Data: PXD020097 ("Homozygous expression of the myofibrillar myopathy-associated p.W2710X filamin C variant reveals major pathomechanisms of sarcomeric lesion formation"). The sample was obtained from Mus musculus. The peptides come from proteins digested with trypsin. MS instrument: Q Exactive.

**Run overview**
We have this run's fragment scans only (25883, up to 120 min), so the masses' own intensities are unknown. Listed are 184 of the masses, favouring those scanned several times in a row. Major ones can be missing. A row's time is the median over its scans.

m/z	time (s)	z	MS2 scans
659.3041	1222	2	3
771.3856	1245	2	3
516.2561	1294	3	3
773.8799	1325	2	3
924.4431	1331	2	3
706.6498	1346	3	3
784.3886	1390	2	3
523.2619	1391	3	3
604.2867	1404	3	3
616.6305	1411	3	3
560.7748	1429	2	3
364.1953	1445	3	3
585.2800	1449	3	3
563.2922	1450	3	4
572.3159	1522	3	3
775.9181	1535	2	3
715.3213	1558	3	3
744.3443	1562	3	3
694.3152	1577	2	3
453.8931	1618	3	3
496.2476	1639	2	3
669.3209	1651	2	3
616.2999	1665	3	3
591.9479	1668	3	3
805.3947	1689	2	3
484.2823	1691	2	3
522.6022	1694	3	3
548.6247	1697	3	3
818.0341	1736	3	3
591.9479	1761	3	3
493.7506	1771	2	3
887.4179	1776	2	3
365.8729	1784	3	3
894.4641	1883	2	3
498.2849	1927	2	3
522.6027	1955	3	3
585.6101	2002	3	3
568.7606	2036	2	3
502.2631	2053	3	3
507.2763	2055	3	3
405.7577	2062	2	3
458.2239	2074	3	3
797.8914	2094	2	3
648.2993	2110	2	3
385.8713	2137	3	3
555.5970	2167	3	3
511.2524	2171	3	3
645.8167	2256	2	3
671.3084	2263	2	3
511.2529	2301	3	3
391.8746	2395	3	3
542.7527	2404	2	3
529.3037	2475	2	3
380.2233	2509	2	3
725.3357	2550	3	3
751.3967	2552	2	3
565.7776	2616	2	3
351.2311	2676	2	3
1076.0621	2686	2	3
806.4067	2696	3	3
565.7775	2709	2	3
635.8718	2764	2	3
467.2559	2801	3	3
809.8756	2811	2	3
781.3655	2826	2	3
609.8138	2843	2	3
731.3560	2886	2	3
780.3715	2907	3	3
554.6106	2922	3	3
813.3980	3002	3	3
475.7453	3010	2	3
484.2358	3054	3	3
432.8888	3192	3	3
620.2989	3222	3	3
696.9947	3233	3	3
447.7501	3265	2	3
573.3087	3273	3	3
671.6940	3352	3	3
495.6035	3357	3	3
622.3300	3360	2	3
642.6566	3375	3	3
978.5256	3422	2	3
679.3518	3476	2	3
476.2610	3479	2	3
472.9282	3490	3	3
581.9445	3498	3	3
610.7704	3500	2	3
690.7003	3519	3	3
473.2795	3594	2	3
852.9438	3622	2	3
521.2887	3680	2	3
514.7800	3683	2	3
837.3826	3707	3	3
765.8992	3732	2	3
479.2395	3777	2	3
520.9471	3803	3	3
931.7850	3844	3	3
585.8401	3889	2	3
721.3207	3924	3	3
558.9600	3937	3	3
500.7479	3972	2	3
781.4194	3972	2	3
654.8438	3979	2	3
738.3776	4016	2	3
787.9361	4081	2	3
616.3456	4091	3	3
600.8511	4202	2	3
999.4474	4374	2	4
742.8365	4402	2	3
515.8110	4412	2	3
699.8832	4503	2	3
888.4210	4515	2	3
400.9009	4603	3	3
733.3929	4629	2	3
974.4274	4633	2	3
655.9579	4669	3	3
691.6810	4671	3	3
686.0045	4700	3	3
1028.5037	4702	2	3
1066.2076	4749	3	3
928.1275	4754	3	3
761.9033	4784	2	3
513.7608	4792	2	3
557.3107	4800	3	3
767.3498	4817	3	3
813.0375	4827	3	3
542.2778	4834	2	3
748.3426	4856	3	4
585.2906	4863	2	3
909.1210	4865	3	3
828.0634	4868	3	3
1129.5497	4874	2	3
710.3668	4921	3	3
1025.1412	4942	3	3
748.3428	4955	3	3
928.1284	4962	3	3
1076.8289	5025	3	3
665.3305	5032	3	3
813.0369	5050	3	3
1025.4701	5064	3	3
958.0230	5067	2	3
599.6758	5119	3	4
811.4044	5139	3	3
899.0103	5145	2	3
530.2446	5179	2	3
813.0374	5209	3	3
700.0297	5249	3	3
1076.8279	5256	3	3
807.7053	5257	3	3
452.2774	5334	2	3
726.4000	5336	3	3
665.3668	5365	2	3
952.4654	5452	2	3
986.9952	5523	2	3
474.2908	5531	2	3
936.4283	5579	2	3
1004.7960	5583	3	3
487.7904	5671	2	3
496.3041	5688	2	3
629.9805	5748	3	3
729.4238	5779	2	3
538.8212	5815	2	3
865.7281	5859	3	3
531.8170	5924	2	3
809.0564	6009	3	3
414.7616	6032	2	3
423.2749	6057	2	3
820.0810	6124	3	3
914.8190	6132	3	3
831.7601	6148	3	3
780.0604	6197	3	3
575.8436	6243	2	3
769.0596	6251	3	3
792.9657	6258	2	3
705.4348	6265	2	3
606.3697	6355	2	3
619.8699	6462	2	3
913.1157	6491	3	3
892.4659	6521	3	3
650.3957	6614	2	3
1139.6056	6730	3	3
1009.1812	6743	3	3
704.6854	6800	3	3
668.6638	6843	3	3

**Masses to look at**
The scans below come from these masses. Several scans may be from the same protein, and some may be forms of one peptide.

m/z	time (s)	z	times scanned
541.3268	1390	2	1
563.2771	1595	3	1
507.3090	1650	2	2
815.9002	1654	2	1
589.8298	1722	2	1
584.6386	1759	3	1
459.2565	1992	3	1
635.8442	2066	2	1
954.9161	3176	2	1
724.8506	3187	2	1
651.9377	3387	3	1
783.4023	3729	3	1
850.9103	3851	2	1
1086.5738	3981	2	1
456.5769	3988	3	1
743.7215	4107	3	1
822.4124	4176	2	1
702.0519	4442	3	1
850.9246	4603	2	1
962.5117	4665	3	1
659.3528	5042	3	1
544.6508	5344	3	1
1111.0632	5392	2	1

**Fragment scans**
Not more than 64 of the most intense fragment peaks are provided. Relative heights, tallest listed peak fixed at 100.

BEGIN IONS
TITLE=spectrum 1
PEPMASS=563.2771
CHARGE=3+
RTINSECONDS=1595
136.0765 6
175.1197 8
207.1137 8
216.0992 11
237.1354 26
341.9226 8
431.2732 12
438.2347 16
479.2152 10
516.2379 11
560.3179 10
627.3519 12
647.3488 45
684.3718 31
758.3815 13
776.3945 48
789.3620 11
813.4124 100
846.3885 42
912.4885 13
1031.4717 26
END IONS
Fragment ions: 175.1197 (y1) | 479.2152 (y8-NH3++) | 516.2379 (y9++) | 789.3620 (y6) | 846.3885 (y7) | 1031.4717 (y9)
Sequence: IQSQTVGQGSDAH(cam)FR (35%); alternatively IQSQTVGQGSD(cam)AHFR (5%)
The peaks do not settle the modification site.
From: Titin (Ttn, A2ASS6), if the peptide is right

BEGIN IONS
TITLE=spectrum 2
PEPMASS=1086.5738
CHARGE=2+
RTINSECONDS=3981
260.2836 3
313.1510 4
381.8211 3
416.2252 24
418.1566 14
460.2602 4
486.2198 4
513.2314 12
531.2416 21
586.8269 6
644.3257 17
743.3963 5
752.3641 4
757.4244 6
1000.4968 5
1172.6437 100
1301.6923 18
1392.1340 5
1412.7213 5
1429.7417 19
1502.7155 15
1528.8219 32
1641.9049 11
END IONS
Fragment ions: 416.2252 (y4) | 418.1566 (b5) | 513.2314 (b6-H2O) | 531.2416 (b6) | 586.8269 (y11++) | 644.3257 (b7) | 743.3963 (b8) | 1000.4968 (b10) | 1172.6437 (y11) | 1301.6923 (y12) | 1412.7213 (y13-NH3) | 1429.7417 (y13) | 1528.8219 (y14) | 1641.9049 (y15)
Sequence: DSSGALIVQEPPSFVTKPGSR (90%)
From: Titin (Ttn, A2ASS6)

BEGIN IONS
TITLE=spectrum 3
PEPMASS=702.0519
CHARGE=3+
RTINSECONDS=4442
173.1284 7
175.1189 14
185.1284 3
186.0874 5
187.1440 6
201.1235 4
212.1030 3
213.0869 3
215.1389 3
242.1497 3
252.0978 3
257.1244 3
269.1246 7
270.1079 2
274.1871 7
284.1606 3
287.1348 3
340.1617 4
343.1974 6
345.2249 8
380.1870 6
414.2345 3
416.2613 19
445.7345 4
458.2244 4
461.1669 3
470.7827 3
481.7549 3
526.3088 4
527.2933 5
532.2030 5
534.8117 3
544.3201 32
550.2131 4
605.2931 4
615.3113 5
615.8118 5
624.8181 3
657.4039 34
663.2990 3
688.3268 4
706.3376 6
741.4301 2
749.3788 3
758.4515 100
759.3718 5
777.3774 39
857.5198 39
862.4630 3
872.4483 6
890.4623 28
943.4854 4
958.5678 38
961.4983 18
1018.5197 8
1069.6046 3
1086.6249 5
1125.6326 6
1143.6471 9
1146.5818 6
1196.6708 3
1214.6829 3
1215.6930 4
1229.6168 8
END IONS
Fragment ions: 173.1284 (internal TV-CO) | 175.1189 (y1) | 185.1284 (internal AL) | 186.0874 (internal GQ) | 187.1440 (internal TL-CO) | 201.1235 (internal TV) | 215.1389 (internal TL) | 242.1497 (internal LQ) | 257.1244 (internal AGQ) | 269.1246 (internal GQT-H2O) | 274.1871 (y2) | 287.1348 (internal GQT) | 343.1974 (b3) | 345.2249 (y3) | 380.1870 (b7-H2O++) | 414.2345 (internal TLQA) | 416.2613 (y4) | 445.7345 (b8++) | 458.2244 (b4) | 470.7827 (y9-H2O++) | 527.2933 (y5-NH3) | 534.8117 (y10-H2O++) | 544.3201 (y5) | 605.2931 (b5) | 615.3113 (b12-H2O++) | 615.8118 (b12-H2O++ M+1) | 657.4039 (y6) | 688.3268 (b6-H2O) | 706.3376 (b6) | 741.4301 (y7-NH3) | 749.3788 (a7) | 758.4515 (y7) | 759.3718 (b7-H2O) | 777.3774 (b7) | 857.5198 (y8) | 862.4630 (a8) | 872.4483 (b8-H2O) | 890.4623 (b8) | 943.4854 (b9-H2O) | 958.5678 (y9) | 961.4983 (b9) | 1018.5197 (b10) | 1069.6046 (y10-NH3) | 1086.6249 (y10) | 1125.6326 (y11-H2O) | 1143.6471 (y11) | 1146.5818 (b11) | 1196.6708 (y12-H2O) | 1214.6829 (y12) | 1215.6930 (y12 M+1) | 1229.6168 (b12-H2O)
Sequence: KVDDFTALAGQTVTLQAAVR (99%)
From: Titin (Ttn, A2ASS6)

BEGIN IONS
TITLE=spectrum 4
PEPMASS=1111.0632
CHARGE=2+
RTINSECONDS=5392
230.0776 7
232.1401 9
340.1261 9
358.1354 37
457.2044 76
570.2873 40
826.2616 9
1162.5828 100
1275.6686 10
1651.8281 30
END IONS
Fragment ions: 230.0776 (b2) | 232.1401 (y2) | 340.1261 (b3-H2O) | 358.1354 (b3) | 457.2044 (b4) | 570.2873 (b5) | 1162.5828 (y11) | 1275.6686 (y12) | 1651.8281 (y16)
Sequence: (cam)-DGQVISTSTLPGVQISFSDGR (40%)
From: Titin (Ttn, A2ASS6), if the peptide is right

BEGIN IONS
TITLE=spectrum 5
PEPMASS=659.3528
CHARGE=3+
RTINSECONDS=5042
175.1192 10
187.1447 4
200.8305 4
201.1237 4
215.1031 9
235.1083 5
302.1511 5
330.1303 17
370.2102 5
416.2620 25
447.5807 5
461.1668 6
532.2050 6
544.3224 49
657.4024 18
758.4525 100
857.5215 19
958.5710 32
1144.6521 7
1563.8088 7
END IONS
Relative to scan 3, the neutral mass is about 128.10 Da lighter. The peaks in common include scan 3's y1, y4, y5, y6, y7, y8 and y9. Shifted by that mass: that scan's b3 to 215.1031 (b2 here), b4 to 330.1303 (b3 here).
Fragment ions: 175.1192 (y1) | 201.1237 (internal TV) | 215.1031 (b2) | 330.1303 (b3) | 370.2102 (internal LAGQ) | 416.2620 (y4) | 544.3224 (y5) | 657.4024 (y6) | 758.4525 (y7) | 857.5215 (y8) | 958.5710 (y9)
Sequence: VDDFTALAGQTVTLQAAVR (99%)
From: Titin (Ttn, A2ASS6)

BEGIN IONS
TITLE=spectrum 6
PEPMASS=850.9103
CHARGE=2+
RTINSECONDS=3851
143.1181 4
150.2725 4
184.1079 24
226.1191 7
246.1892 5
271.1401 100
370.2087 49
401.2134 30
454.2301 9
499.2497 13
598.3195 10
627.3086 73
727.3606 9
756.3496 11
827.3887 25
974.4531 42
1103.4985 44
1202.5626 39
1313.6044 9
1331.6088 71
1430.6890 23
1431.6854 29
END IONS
Fragment ions: 271.1401 (b2) | 370.2087 (b3) | 401.2134 (y3) | 499.2497 (b4) | 598.3195 (b5) | 627.3086 (y5) | 727.3606 (b6) | 756.3496 (y6) | 827.3887 (y7) | 974.4531 (y8) | 1103.4985 (y9) | 1202.5626 (y10) | 1313.6044 (y11-H2O) | 1331.6088 (y11) | 1430.6890 (y12) | 1431.6854 (y12 M+1)
Sequence: (cam)-VNVEVEFAEPEPER (70%)
From: Titin (Ttn, A2ASS6), if the peptide is right

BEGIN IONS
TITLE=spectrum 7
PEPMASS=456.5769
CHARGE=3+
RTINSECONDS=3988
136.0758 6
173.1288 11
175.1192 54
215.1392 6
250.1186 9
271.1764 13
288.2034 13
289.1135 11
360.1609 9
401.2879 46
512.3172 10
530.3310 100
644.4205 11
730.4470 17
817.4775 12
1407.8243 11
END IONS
Fragment ions: 136.0758 (immonium Y) | 175.1192 (y1) | 271.1764 (y2-NH3) | 288.2034 (y2) | 289.1135 (b3) | 401.2879 (y3) | 512.3172 (y4-H2O) | 530.3310 (y4) | 730.4470 (y6) | 817.4775 (y7)
Sequence: SSNYVSSLEILR (99%)
From: Titin (Ttn, A2ASS6)

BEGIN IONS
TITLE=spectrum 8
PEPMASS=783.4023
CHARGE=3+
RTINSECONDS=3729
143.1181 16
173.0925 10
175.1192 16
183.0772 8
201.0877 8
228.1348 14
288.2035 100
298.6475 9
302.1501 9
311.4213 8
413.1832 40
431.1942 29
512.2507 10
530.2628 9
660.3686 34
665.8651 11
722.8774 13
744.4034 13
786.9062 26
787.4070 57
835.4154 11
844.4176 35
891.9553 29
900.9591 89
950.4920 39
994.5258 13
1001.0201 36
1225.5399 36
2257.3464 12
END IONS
Fragment ions: no assignments
Sequence: none found

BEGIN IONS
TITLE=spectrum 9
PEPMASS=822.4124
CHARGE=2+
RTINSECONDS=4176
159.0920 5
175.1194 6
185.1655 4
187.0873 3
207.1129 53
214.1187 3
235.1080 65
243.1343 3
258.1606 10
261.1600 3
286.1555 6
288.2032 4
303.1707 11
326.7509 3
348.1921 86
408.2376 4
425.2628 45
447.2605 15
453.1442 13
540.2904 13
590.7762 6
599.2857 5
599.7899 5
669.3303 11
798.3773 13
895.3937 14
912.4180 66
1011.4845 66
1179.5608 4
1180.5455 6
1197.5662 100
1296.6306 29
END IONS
Fragment ions: 159.0920 (immonium W) | 175.1194 (y1) | 207.1129 (a2) | 214.1187 (internal VN) | 235.1080 (b2) | 258.1606 (internal VW-CO) | 261.1600 (internal FL) | 286.1555 (internal VW) | 288.2032 (y2) | 348.1921 (b3) | 408.2376 (y3-NH3) | 425.2628 (y3) | 447.2605 (b4) | 540.2904 (y4) | 590.7762 (y9-NH3++) | 599.2857 (y9++) | 599.7899 (y9++ M+1) | 669.3303 (y5) | 798.3773 (y6) | 895.3937 (y7-NH3) | 912.4180 (y7) | 1011.4845 (y8) | 1179.5608 (y9-H2O) | 1180.5455 (y9-NH3) | 1197.5662 (y9) | 1296.6306 (y10)
Sequence: SFLVWVNEEDHLR (99%)
From: Creatine kinase M-type (Ckm, P07310)

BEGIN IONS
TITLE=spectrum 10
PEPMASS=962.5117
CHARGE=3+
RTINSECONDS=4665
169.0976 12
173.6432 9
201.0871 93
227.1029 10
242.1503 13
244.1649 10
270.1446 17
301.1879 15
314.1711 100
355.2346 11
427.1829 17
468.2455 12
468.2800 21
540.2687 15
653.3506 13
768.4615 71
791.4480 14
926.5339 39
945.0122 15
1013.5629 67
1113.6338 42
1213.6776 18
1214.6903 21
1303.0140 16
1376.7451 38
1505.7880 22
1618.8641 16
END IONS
Fragment ions: 169.0976 (internal PA) | 201.0871 (b2) | 242.1503 (internal IQ) | 244.1649 (y2) | 270.1446 (internal PAT) | 314.1711 (b3) | 355.2346 (y3-NH3) | 768.4615 (y6) | 926.5339 (y8) | 1013.5629 (y9) | 1213.6776 (y11) | 1214.6903 (y11 M+1) | 1376.7451 (y12) | 1505.7880 (y13) | 1618.8641 (y14)
Sequence: AELIQVTAGDPATLEYTVSGTPE(cam)LKPK (20%); alternatively AELIQVTAGDPATLEYTVSGTPELK(cam)PK (10%)
The peaks do not settle the modification site.
From: Titin (Ttn, A2ASS6), if the peptide is right

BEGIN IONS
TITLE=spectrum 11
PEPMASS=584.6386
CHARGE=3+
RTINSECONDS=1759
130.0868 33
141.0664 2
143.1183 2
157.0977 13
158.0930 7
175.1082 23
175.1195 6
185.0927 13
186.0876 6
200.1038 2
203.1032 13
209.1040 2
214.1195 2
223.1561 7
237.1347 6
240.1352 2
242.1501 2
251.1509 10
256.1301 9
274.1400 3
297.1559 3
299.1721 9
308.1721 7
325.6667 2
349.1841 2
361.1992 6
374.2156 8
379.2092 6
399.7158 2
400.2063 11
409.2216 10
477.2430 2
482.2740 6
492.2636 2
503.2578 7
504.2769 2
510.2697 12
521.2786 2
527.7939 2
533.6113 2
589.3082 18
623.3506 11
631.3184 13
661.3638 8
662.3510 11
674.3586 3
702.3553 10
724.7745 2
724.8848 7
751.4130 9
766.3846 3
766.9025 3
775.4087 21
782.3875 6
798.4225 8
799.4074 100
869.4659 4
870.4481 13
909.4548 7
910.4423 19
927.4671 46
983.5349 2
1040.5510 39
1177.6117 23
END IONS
Fragment ions: 158.0930 (y1-NH3) | 175.1082 (a2) | 175.1195 (y1) | 185.0927 (b2-H2O) | 200.1038 (internal AQ) | 203.1032 (b2) | 223.1561 (internal HI-CO) | 237.1347 (internal VH) | 242.1501 (internal IQ) | 251.1509 (internal HI) | 256.1301 (internal TTA-H2O) | 274.1400 (internal TTA) | 297.1559 (internal QPA) | 308.1721 (internal AVH) | 374.2156 (y3) | 379.2092 (internal HIQ) | 400.2063 (y7++) | 409.2216 (internal TAVH) | 503.2578 (y4) | 589.3082 (y10++) | 631.3184 (y5) | 674.3586 (y12++) | 702.3553 (y6) | 724.8848 (y13++) | 766.9025 (y14-NH3++) | 775.4087 (y14++) | 782.3875 (y7-NH3) | 799.4074 (y7) | 909.4548 (y8-H2O) | 910.4423 (y8-NH3) | 927.4671 (y8) | 1040.5510 (y9) | 1177.6117 (y10)
Sequence: TTTTAVHIQPAQEQAR (99%)
From: Titin (Ttn, A2ASS6)

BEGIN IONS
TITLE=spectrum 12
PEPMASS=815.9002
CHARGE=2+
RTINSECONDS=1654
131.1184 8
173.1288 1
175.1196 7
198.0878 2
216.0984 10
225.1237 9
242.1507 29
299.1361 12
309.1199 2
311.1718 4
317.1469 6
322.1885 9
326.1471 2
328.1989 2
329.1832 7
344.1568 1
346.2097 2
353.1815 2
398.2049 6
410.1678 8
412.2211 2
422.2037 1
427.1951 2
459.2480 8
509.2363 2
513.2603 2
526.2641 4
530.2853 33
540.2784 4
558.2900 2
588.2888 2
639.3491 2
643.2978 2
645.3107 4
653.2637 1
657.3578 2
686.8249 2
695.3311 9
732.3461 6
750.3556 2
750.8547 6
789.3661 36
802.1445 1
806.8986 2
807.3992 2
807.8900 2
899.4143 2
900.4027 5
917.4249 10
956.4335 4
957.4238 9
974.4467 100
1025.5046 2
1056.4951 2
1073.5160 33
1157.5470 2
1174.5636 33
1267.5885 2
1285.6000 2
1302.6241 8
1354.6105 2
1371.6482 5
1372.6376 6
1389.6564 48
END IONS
Fragment ions: 175.1196 (y1) | 198.0878 (internal QS-H2O) | 216.0984 (internal QS) | 225.1237 (b2-NH3) | 242.1507 (b2) | 299.1361 (internal SQT-H2O) | 311.1718 (b3-H2O) | 317.1469 (internal SQT) | 322.1885 (y2) | 326.1471 (internal QSQ-H2O) | 329.1832 (b3) | 344.1568 (internal QSQ) | 459.2480 (y3) | 513.2603 (y4-NH3) | 530.2853 (y4) | 540.2784 (b5-H2O) | 558.2900 (b5) | 639.3491 (b6-H2O) | 643.2978 (y12-NH3++) | 645.3107 (y5) | 657.3578 (b6) | 686.8249 (y13-NH3++) | 695.3311 (y13++) | 732.3461 (y6) | 750.3556 (y14-H2O++) | 750.8547 (y14-NH3++) | 789.3661 (y7) | 806.8986 (p-H2O++) | 807.3992 (p-H2O++ M+1) | 899.4143 (y8-H2O) | 900.4027 (y8-NH3) | 917.4249 (y8) | 956.4335 (y9-H2O) | 957.4238 (y9-NH3) | 974.4467 (y9) | 1056.4951 (y10-NH3) | 1073.5160 (y10) | 1157.5470 (y11-NH3) | 1174.5636 (y11) | 1285.6000 (y12-NH3) | 1302.6241 (y12) | 1371.6482 (y13-H2O) | 1372.6376 (y13-NH3) | 1389.6564 (y13)
Sequence: IQSQTVGQGSDAHFR (99%)
From: Titin (Ttn, A2ASS6)

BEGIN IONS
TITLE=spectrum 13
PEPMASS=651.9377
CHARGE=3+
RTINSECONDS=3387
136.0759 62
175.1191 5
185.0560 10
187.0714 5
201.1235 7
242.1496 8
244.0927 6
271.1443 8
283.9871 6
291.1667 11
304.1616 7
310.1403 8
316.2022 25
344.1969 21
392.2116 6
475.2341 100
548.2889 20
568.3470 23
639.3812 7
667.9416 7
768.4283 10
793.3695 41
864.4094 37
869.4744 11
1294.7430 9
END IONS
Fragment ions: 136.0759 (immonium Y) | 291.1667 (y3) | 304.1616 (y6++) | 392.2116 (y4) | 793.3695 (y8) | 864.4094 (y9)
Sequence: DDEGEYAFYAGENTTSGK (90%)
From: Titin (Ttn, A2ASS6)
Likely co-fragmented peptide: VAPEEHPTLLTEAPLNPK (3+, m/z 652.69): 568.3470 (y5) | 639.3812 (y6) | 768.4283 (y7) | 869.4744 (y8)

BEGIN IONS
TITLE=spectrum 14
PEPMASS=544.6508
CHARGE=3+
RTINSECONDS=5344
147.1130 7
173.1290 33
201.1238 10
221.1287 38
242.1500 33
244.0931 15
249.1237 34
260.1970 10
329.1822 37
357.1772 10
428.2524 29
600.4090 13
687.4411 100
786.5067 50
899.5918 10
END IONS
Fragment ions: 147.1130 (y1) | 173.1290 (internal SL-CO) | 201.1238 (internal SL) | 221.1287 (a2) | 242.1500 (internal LQ) | 244.0931 (internal QD) | 249.1237 (b2) | 260.1970 (y2) | 329.1822 (internal SLQ) | 357.1772 (internal LQD) | 428.2524 (internal QLVS) | 600.4090 (y5) | 687.4411 (y6) | 786.5067 (y7) | 899.5918 (y8)
Sequence: TFLQDQLVSLQVLK (99%)
From: Titin (Ttn, A2ASS6)

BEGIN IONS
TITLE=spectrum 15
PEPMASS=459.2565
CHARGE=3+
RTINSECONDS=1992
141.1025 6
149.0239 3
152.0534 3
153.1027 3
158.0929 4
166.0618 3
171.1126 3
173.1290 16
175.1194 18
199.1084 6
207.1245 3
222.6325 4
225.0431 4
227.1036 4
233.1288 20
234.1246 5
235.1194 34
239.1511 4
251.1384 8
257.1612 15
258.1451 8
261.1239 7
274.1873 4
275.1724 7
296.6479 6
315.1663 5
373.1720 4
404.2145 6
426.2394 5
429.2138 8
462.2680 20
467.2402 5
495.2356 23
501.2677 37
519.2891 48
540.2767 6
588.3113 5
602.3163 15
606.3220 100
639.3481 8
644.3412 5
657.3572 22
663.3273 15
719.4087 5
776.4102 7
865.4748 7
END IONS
Fragment ions: 158.0929 (y1-NH3) | 175.1194 (y1) | 199.1084 (b3-NH3++) | 222.6325 (y4-H2O++) | 257.1612 (y2-NH3) | 258.1451 (internal ISG) | 274.1873 (y2) | 315.1663 (b2) | 462.2680 (y4) | 501.2677 (b10++) | 519.2891 (y5) | 588.3113 (y6-H2O) | 606.3220 (y6) | 639.3481 (b6-H2O) | 657.3572 (b6) | 719.4087 (y7)
Sequence: (cam)-KEVGVSISGSTVR (65%)
From: Titin (Ttn, A2ASS6), if the peptide is right

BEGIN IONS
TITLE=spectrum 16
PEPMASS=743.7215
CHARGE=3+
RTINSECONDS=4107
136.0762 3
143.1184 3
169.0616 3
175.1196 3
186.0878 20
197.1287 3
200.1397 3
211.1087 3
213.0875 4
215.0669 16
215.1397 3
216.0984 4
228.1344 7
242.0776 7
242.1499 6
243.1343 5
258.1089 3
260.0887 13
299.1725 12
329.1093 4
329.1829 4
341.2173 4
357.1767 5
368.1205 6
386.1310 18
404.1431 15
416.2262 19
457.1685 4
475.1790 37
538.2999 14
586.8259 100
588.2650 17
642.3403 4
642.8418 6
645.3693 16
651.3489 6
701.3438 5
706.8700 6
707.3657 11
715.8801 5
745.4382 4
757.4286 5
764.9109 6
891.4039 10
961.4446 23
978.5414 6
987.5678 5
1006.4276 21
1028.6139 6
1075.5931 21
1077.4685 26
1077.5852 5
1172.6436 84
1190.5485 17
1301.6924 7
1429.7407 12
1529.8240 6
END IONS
Compared with scan 2, this peptide measures about 57.01 Da heavier. The peaks in common include that scan's y4, y11, y11++, y12 and y13. Shifted by that mass: that scan's b6 to 588.2650, b7 to 701.3438.
Fragment ions: 175.1196 (y1) | 200.1397 (internal VQ-CO) | 216.0984 (internal SGA) | 228.1344 (internal VQ) | 242.0776 (b2-H2O) | 242.1499 (internal GAL) | 258.1089 (internal QE) | 260.0887 (b2) | 329.1093 (b3-H2O) | 329.1829 (internal SGAL) | 341.2173 (internal IVQ) | 357.1767 (internal VQE) | 386.1310 (b4-H2O) | 404.1431 (b4) | 416.2262 (y4) | 457.1685 (b5-H2O) | 475.1790 (b5) | 538.2999 (y10++) | 586.8259 (y11++) | 588.2650 (b6) | 642.3403 (y12-H2O++) | 642.8418 (y12-H2O++ M+1) | 645.3693 (y6) | 651.3489 (y12++) | 701.3438 (b7) | 706.8700 (y13-NH3++) | 707.3657 (y13-NH3++ M+1) | 764.9109 (y14++) | 978.5414 (y9) | 1075.5931 (y10) | 1172.6436 (y11) | 1301.6924 (y12) | 1429.7407 (y13)
Sequence: (cam)-DSSGALIVQEPPSFVTKPGSR (75%)
From: Titin (Ttn, A2ASS6), if the peptide is right

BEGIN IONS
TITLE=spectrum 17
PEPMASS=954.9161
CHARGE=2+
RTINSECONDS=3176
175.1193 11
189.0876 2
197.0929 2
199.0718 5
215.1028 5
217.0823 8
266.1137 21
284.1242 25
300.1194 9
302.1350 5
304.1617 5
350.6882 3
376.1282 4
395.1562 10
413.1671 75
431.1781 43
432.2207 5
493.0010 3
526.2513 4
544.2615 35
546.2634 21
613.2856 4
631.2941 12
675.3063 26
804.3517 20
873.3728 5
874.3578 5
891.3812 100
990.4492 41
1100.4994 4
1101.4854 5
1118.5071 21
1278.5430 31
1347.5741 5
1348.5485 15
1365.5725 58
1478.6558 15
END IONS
Fragment ions: 175.1193 (y1) | 189.0876 (internal TS) | 197.0929 (b2-H2O) | 199.0718 (internal SE-H2O) | 215.1028 (b2) | 217.0823 (internal SE) | 284.1242 (b3-H2O) | 302.1350 (b3) | 304.1617 (y2) | 376.1282 (internal SC(cam)Q) | 413.1671 (b4-H2O) | 431.1781 (b4) | 432.2207 (y3) | 526.2513 (b5-H2O) | 544.2615 (b5) | 546.2634 (y4) | 613.2856 (b6-H2O) | 631.2941 (b6) | 675.3063 (y5) | 804.3517 (y6) | 873.3728 (y7-H2O) | 874.3578 (y7-NH3) | 891.3812 (y7) | 990.4492 (y8) | 1100.4994 (y9-H2O) | 1101.4854 (y9-NH3) | 1118.5071 (y9) | 1278.5430 (y10) | 1348.5485 (y11-NH3) | 1365.5725 (y11) | 1478.6558 (y12)
Sequence: (ac)-ATSELSC(cam)QVSEENQER (99%)
From: Telethonin (Tcap, O70548)

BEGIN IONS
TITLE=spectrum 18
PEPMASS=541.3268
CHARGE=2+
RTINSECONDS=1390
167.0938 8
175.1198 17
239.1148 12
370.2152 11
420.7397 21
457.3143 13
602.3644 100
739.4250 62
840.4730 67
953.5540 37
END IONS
Fragment ions: 175.1198 (y1) | 239.1148 (internal TH) | 370.2152 (y6++) | 420.7397 (y7++) | 602.3644 (y5) | 739.4250 (y6) | 840.4730 (y7) | 953.5540 (y8)
Sequence: KLTHSLNIR (99%)
From: Titin (Ttn, A2ASS6)

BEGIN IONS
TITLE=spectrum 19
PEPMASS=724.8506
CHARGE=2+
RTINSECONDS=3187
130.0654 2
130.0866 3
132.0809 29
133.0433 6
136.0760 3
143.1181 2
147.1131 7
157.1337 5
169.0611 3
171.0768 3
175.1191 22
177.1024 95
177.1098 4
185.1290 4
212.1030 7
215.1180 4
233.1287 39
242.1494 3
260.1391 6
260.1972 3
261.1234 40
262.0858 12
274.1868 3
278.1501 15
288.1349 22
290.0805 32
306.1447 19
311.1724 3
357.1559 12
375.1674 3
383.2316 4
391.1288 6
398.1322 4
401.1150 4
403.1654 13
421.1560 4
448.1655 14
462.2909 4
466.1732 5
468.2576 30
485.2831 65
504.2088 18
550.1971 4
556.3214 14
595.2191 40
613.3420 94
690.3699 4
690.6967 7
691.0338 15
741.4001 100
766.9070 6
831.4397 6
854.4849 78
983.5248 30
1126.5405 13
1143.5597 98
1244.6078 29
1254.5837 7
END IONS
Fragment ions: 133.0433 (immonium C(cam)) | 175.1191 (y1) | 177.1024 (a1) | 212.1030 (internal PN) | 242.1494 (internal IQ) | 262.0858 (internal TC(cam)) | 274.1868 (y2) | 278.1501 (a2) | 288.1349 (b2-H2O) | 290.0805 (internal C(cam)E) | 306.1447 (b2) | 311.1724 (internal PNV) | 391.1288 (internal TC(cam)E) | 403.1654 (internal C(cam)EI) | 448.1655 (b3-H2O) | 466.1732 (b3) | 468.2576 (y4-NH3) | 485.2831 (y4) | 504.2088 (internal TC(cam)EI) | 556.3214 (y5) | 595.2191 (b4) | 613.3420 (y6) | 741.4001 (y7) | 854.4849 (y8) | 983.5248 (y9) | 1126.5405 (y10-NH3) | 1143.5597 (y10) | 1244.6078 (y11)
Sequence: (cam)-FTC(cam)EIQGAPNVR (90%)
From: Titin (Ttn, A2ASS6)

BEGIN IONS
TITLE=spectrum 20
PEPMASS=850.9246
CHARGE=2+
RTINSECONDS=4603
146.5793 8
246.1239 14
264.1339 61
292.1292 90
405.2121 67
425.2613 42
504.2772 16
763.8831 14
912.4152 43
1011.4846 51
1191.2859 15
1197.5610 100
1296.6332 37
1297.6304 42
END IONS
Against scan 9, this peptide measures about 57.02 Da heavier. Shared peaks include that scan's y3, y7, y8, y9 and y10. Moved by the same mass: scan 9's b2 to 292.1292, b3 to 405.2121, b4 to 504.2772.
Fragment ions: 264.1339 (a2) | 292.1292 (b2) | 405.2121 (b3) | 425.2613 (y3) | 504.2772 (b4) | 912.4152 (y7) | 1011.4846 (y8) | 1197.5610 (y9) | 1296.6332 (y10) | 1297.6304 (y10 M+1)
Sequence: (cam)-SFLVWVNEEDHLR (65%)
From: Creatine kinase M-type (Ckm, P07310), if the peptide is right

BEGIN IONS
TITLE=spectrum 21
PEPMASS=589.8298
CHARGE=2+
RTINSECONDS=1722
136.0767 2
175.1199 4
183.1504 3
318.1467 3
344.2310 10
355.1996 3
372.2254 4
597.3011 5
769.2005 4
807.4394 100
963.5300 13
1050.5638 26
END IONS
Fragment ions: 136.0767 (immonium Y) | 175.1199 (y1) | 344.2310 (a4) | 355.1996 (b4-NH3) | 372.2254 (b4) | 597.3011 (y5) | 807.4394 (y7) | 963.5300 (y9) | 1050.5638 (y10)
Sequence: KSGVPLTTGYR (99%)
From: Titin (Ttn, A2ASS6)

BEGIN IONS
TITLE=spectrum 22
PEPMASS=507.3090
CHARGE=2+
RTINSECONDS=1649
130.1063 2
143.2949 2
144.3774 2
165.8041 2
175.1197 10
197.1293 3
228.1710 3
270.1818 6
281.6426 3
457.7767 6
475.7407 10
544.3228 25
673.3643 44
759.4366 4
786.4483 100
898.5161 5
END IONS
Fragment ions: 175.1197 (y1) | 228.1710 (b2) | 457.7767 (y7++) | 544.3228 (y4) | 673.3643 (y5) | 786.4483 (y6)
Sequence: VKLEIQQR (99%)
From: Titin (Ttn, A2ASS6)

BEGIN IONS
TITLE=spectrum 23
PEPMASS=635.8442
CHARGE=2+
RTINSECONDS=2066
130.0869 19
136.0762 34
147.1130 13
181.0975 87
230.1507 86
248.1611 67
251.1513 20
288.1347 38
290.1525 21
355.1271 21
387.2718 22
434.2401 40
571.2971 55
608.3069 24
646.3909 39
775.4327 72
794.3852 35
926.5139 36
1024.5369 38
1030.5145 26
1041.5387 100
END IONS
Fragment ions: 130.0869 (y1-NH3) | 147.1130 (y1) | 230.1507 (b2) | 248.1611 (y2) | 251.1513 (internal LH) | 288.1347 (internal WT) | 434.2401 (y3) | 571.2971 (y4) | 926.5139 (y7) | 1041.5387 (y8)
Sequence: TKDELLHWTK (99%)
From: Titin (Ttn, A2ASS6)

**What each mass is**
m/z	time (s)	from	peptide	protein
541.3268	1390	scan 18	KLTHSLNIR	Ttn
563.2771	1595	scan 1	IQSQTVGQGSDAH(cam)FR (only a guess)	Ttn, if the peptide is right
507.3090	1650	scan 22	VKLEIQQR	Ttn
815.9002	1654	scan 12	IQSQTVGQGSDAHFR	Ttn
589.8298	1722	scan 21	KSGVPLTTGYR	Ttn
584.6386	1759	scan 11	TTTTAVHIQPAQEQAR	Ttn
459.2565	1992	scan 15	(cam)-KEVGVSISGSTVR (uncertain)	Ttn, if the peptide is right
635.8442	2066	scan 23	TKDELLHWTK	Ttn
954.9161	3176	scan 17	(ac)-ATSELSC(cam)QVSEENQER	Tcap
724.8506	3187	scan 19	(cam)-FTC(cam)EIQGAPNVR	Ttn
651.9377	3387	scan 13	DDEGEYAFYAGENTTSGK	Ttn
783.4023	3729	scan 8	unknown	-
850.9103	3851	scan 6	(cam)-VNVEVEFAEPEPER (uncertain)	Ttn, if the peptide is right
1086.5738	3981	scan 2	DSSGALIVQEPPSFVTKPGSR	Ttn
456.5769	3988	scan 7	SSNYVSSLEILR	Ttn
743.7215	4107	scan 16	(cam)-DSSGALIVQEPPSFVTKPGSR (uncertain)	Ttn, if the peptide is right
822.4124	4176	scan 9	SFLVWVNEEDHLR	Ckm
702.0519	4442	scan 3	KVDDFTALAGQTVTLQAAVR	Ttn
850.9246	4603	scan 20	(cam)-SFLVWVNEEDHLR (uncertain)	Ckm, if the peptide is right
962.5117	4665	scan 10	AELIQVTAGDPATLEYTVSGTPE(cam)LKPK (only a guess)	Ttn, if the peptide is right
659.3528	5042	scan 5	VDDFTALAGQTVTLQAAVR	Ttn
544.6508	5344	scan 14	TFLQDQLVSLQVLK	Ttn
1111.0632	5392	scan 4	(cam)-DGQVISTSTLPGVQISFSDGR (only a guess)	Ttn, if the peptide is right

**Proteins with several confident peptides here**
- Scans 2, 3, 5, 7, 11, 12, 13, 14, 18, 19, 21, 22 and 23: 13 peptides of Titin (Ttn, A2ASS6). These scans cover residues 452-467, 1119-1129, 1931-1938, 2040-2049, 2090-2104, 2603-2620, 3026-3034, 4363-4374, 4394-4405, 4817-4836, 5083-5103 and 5329-5342 of its 35213 residues. Scans 1, 4, 6, 10, 15 and 16 may belong here too.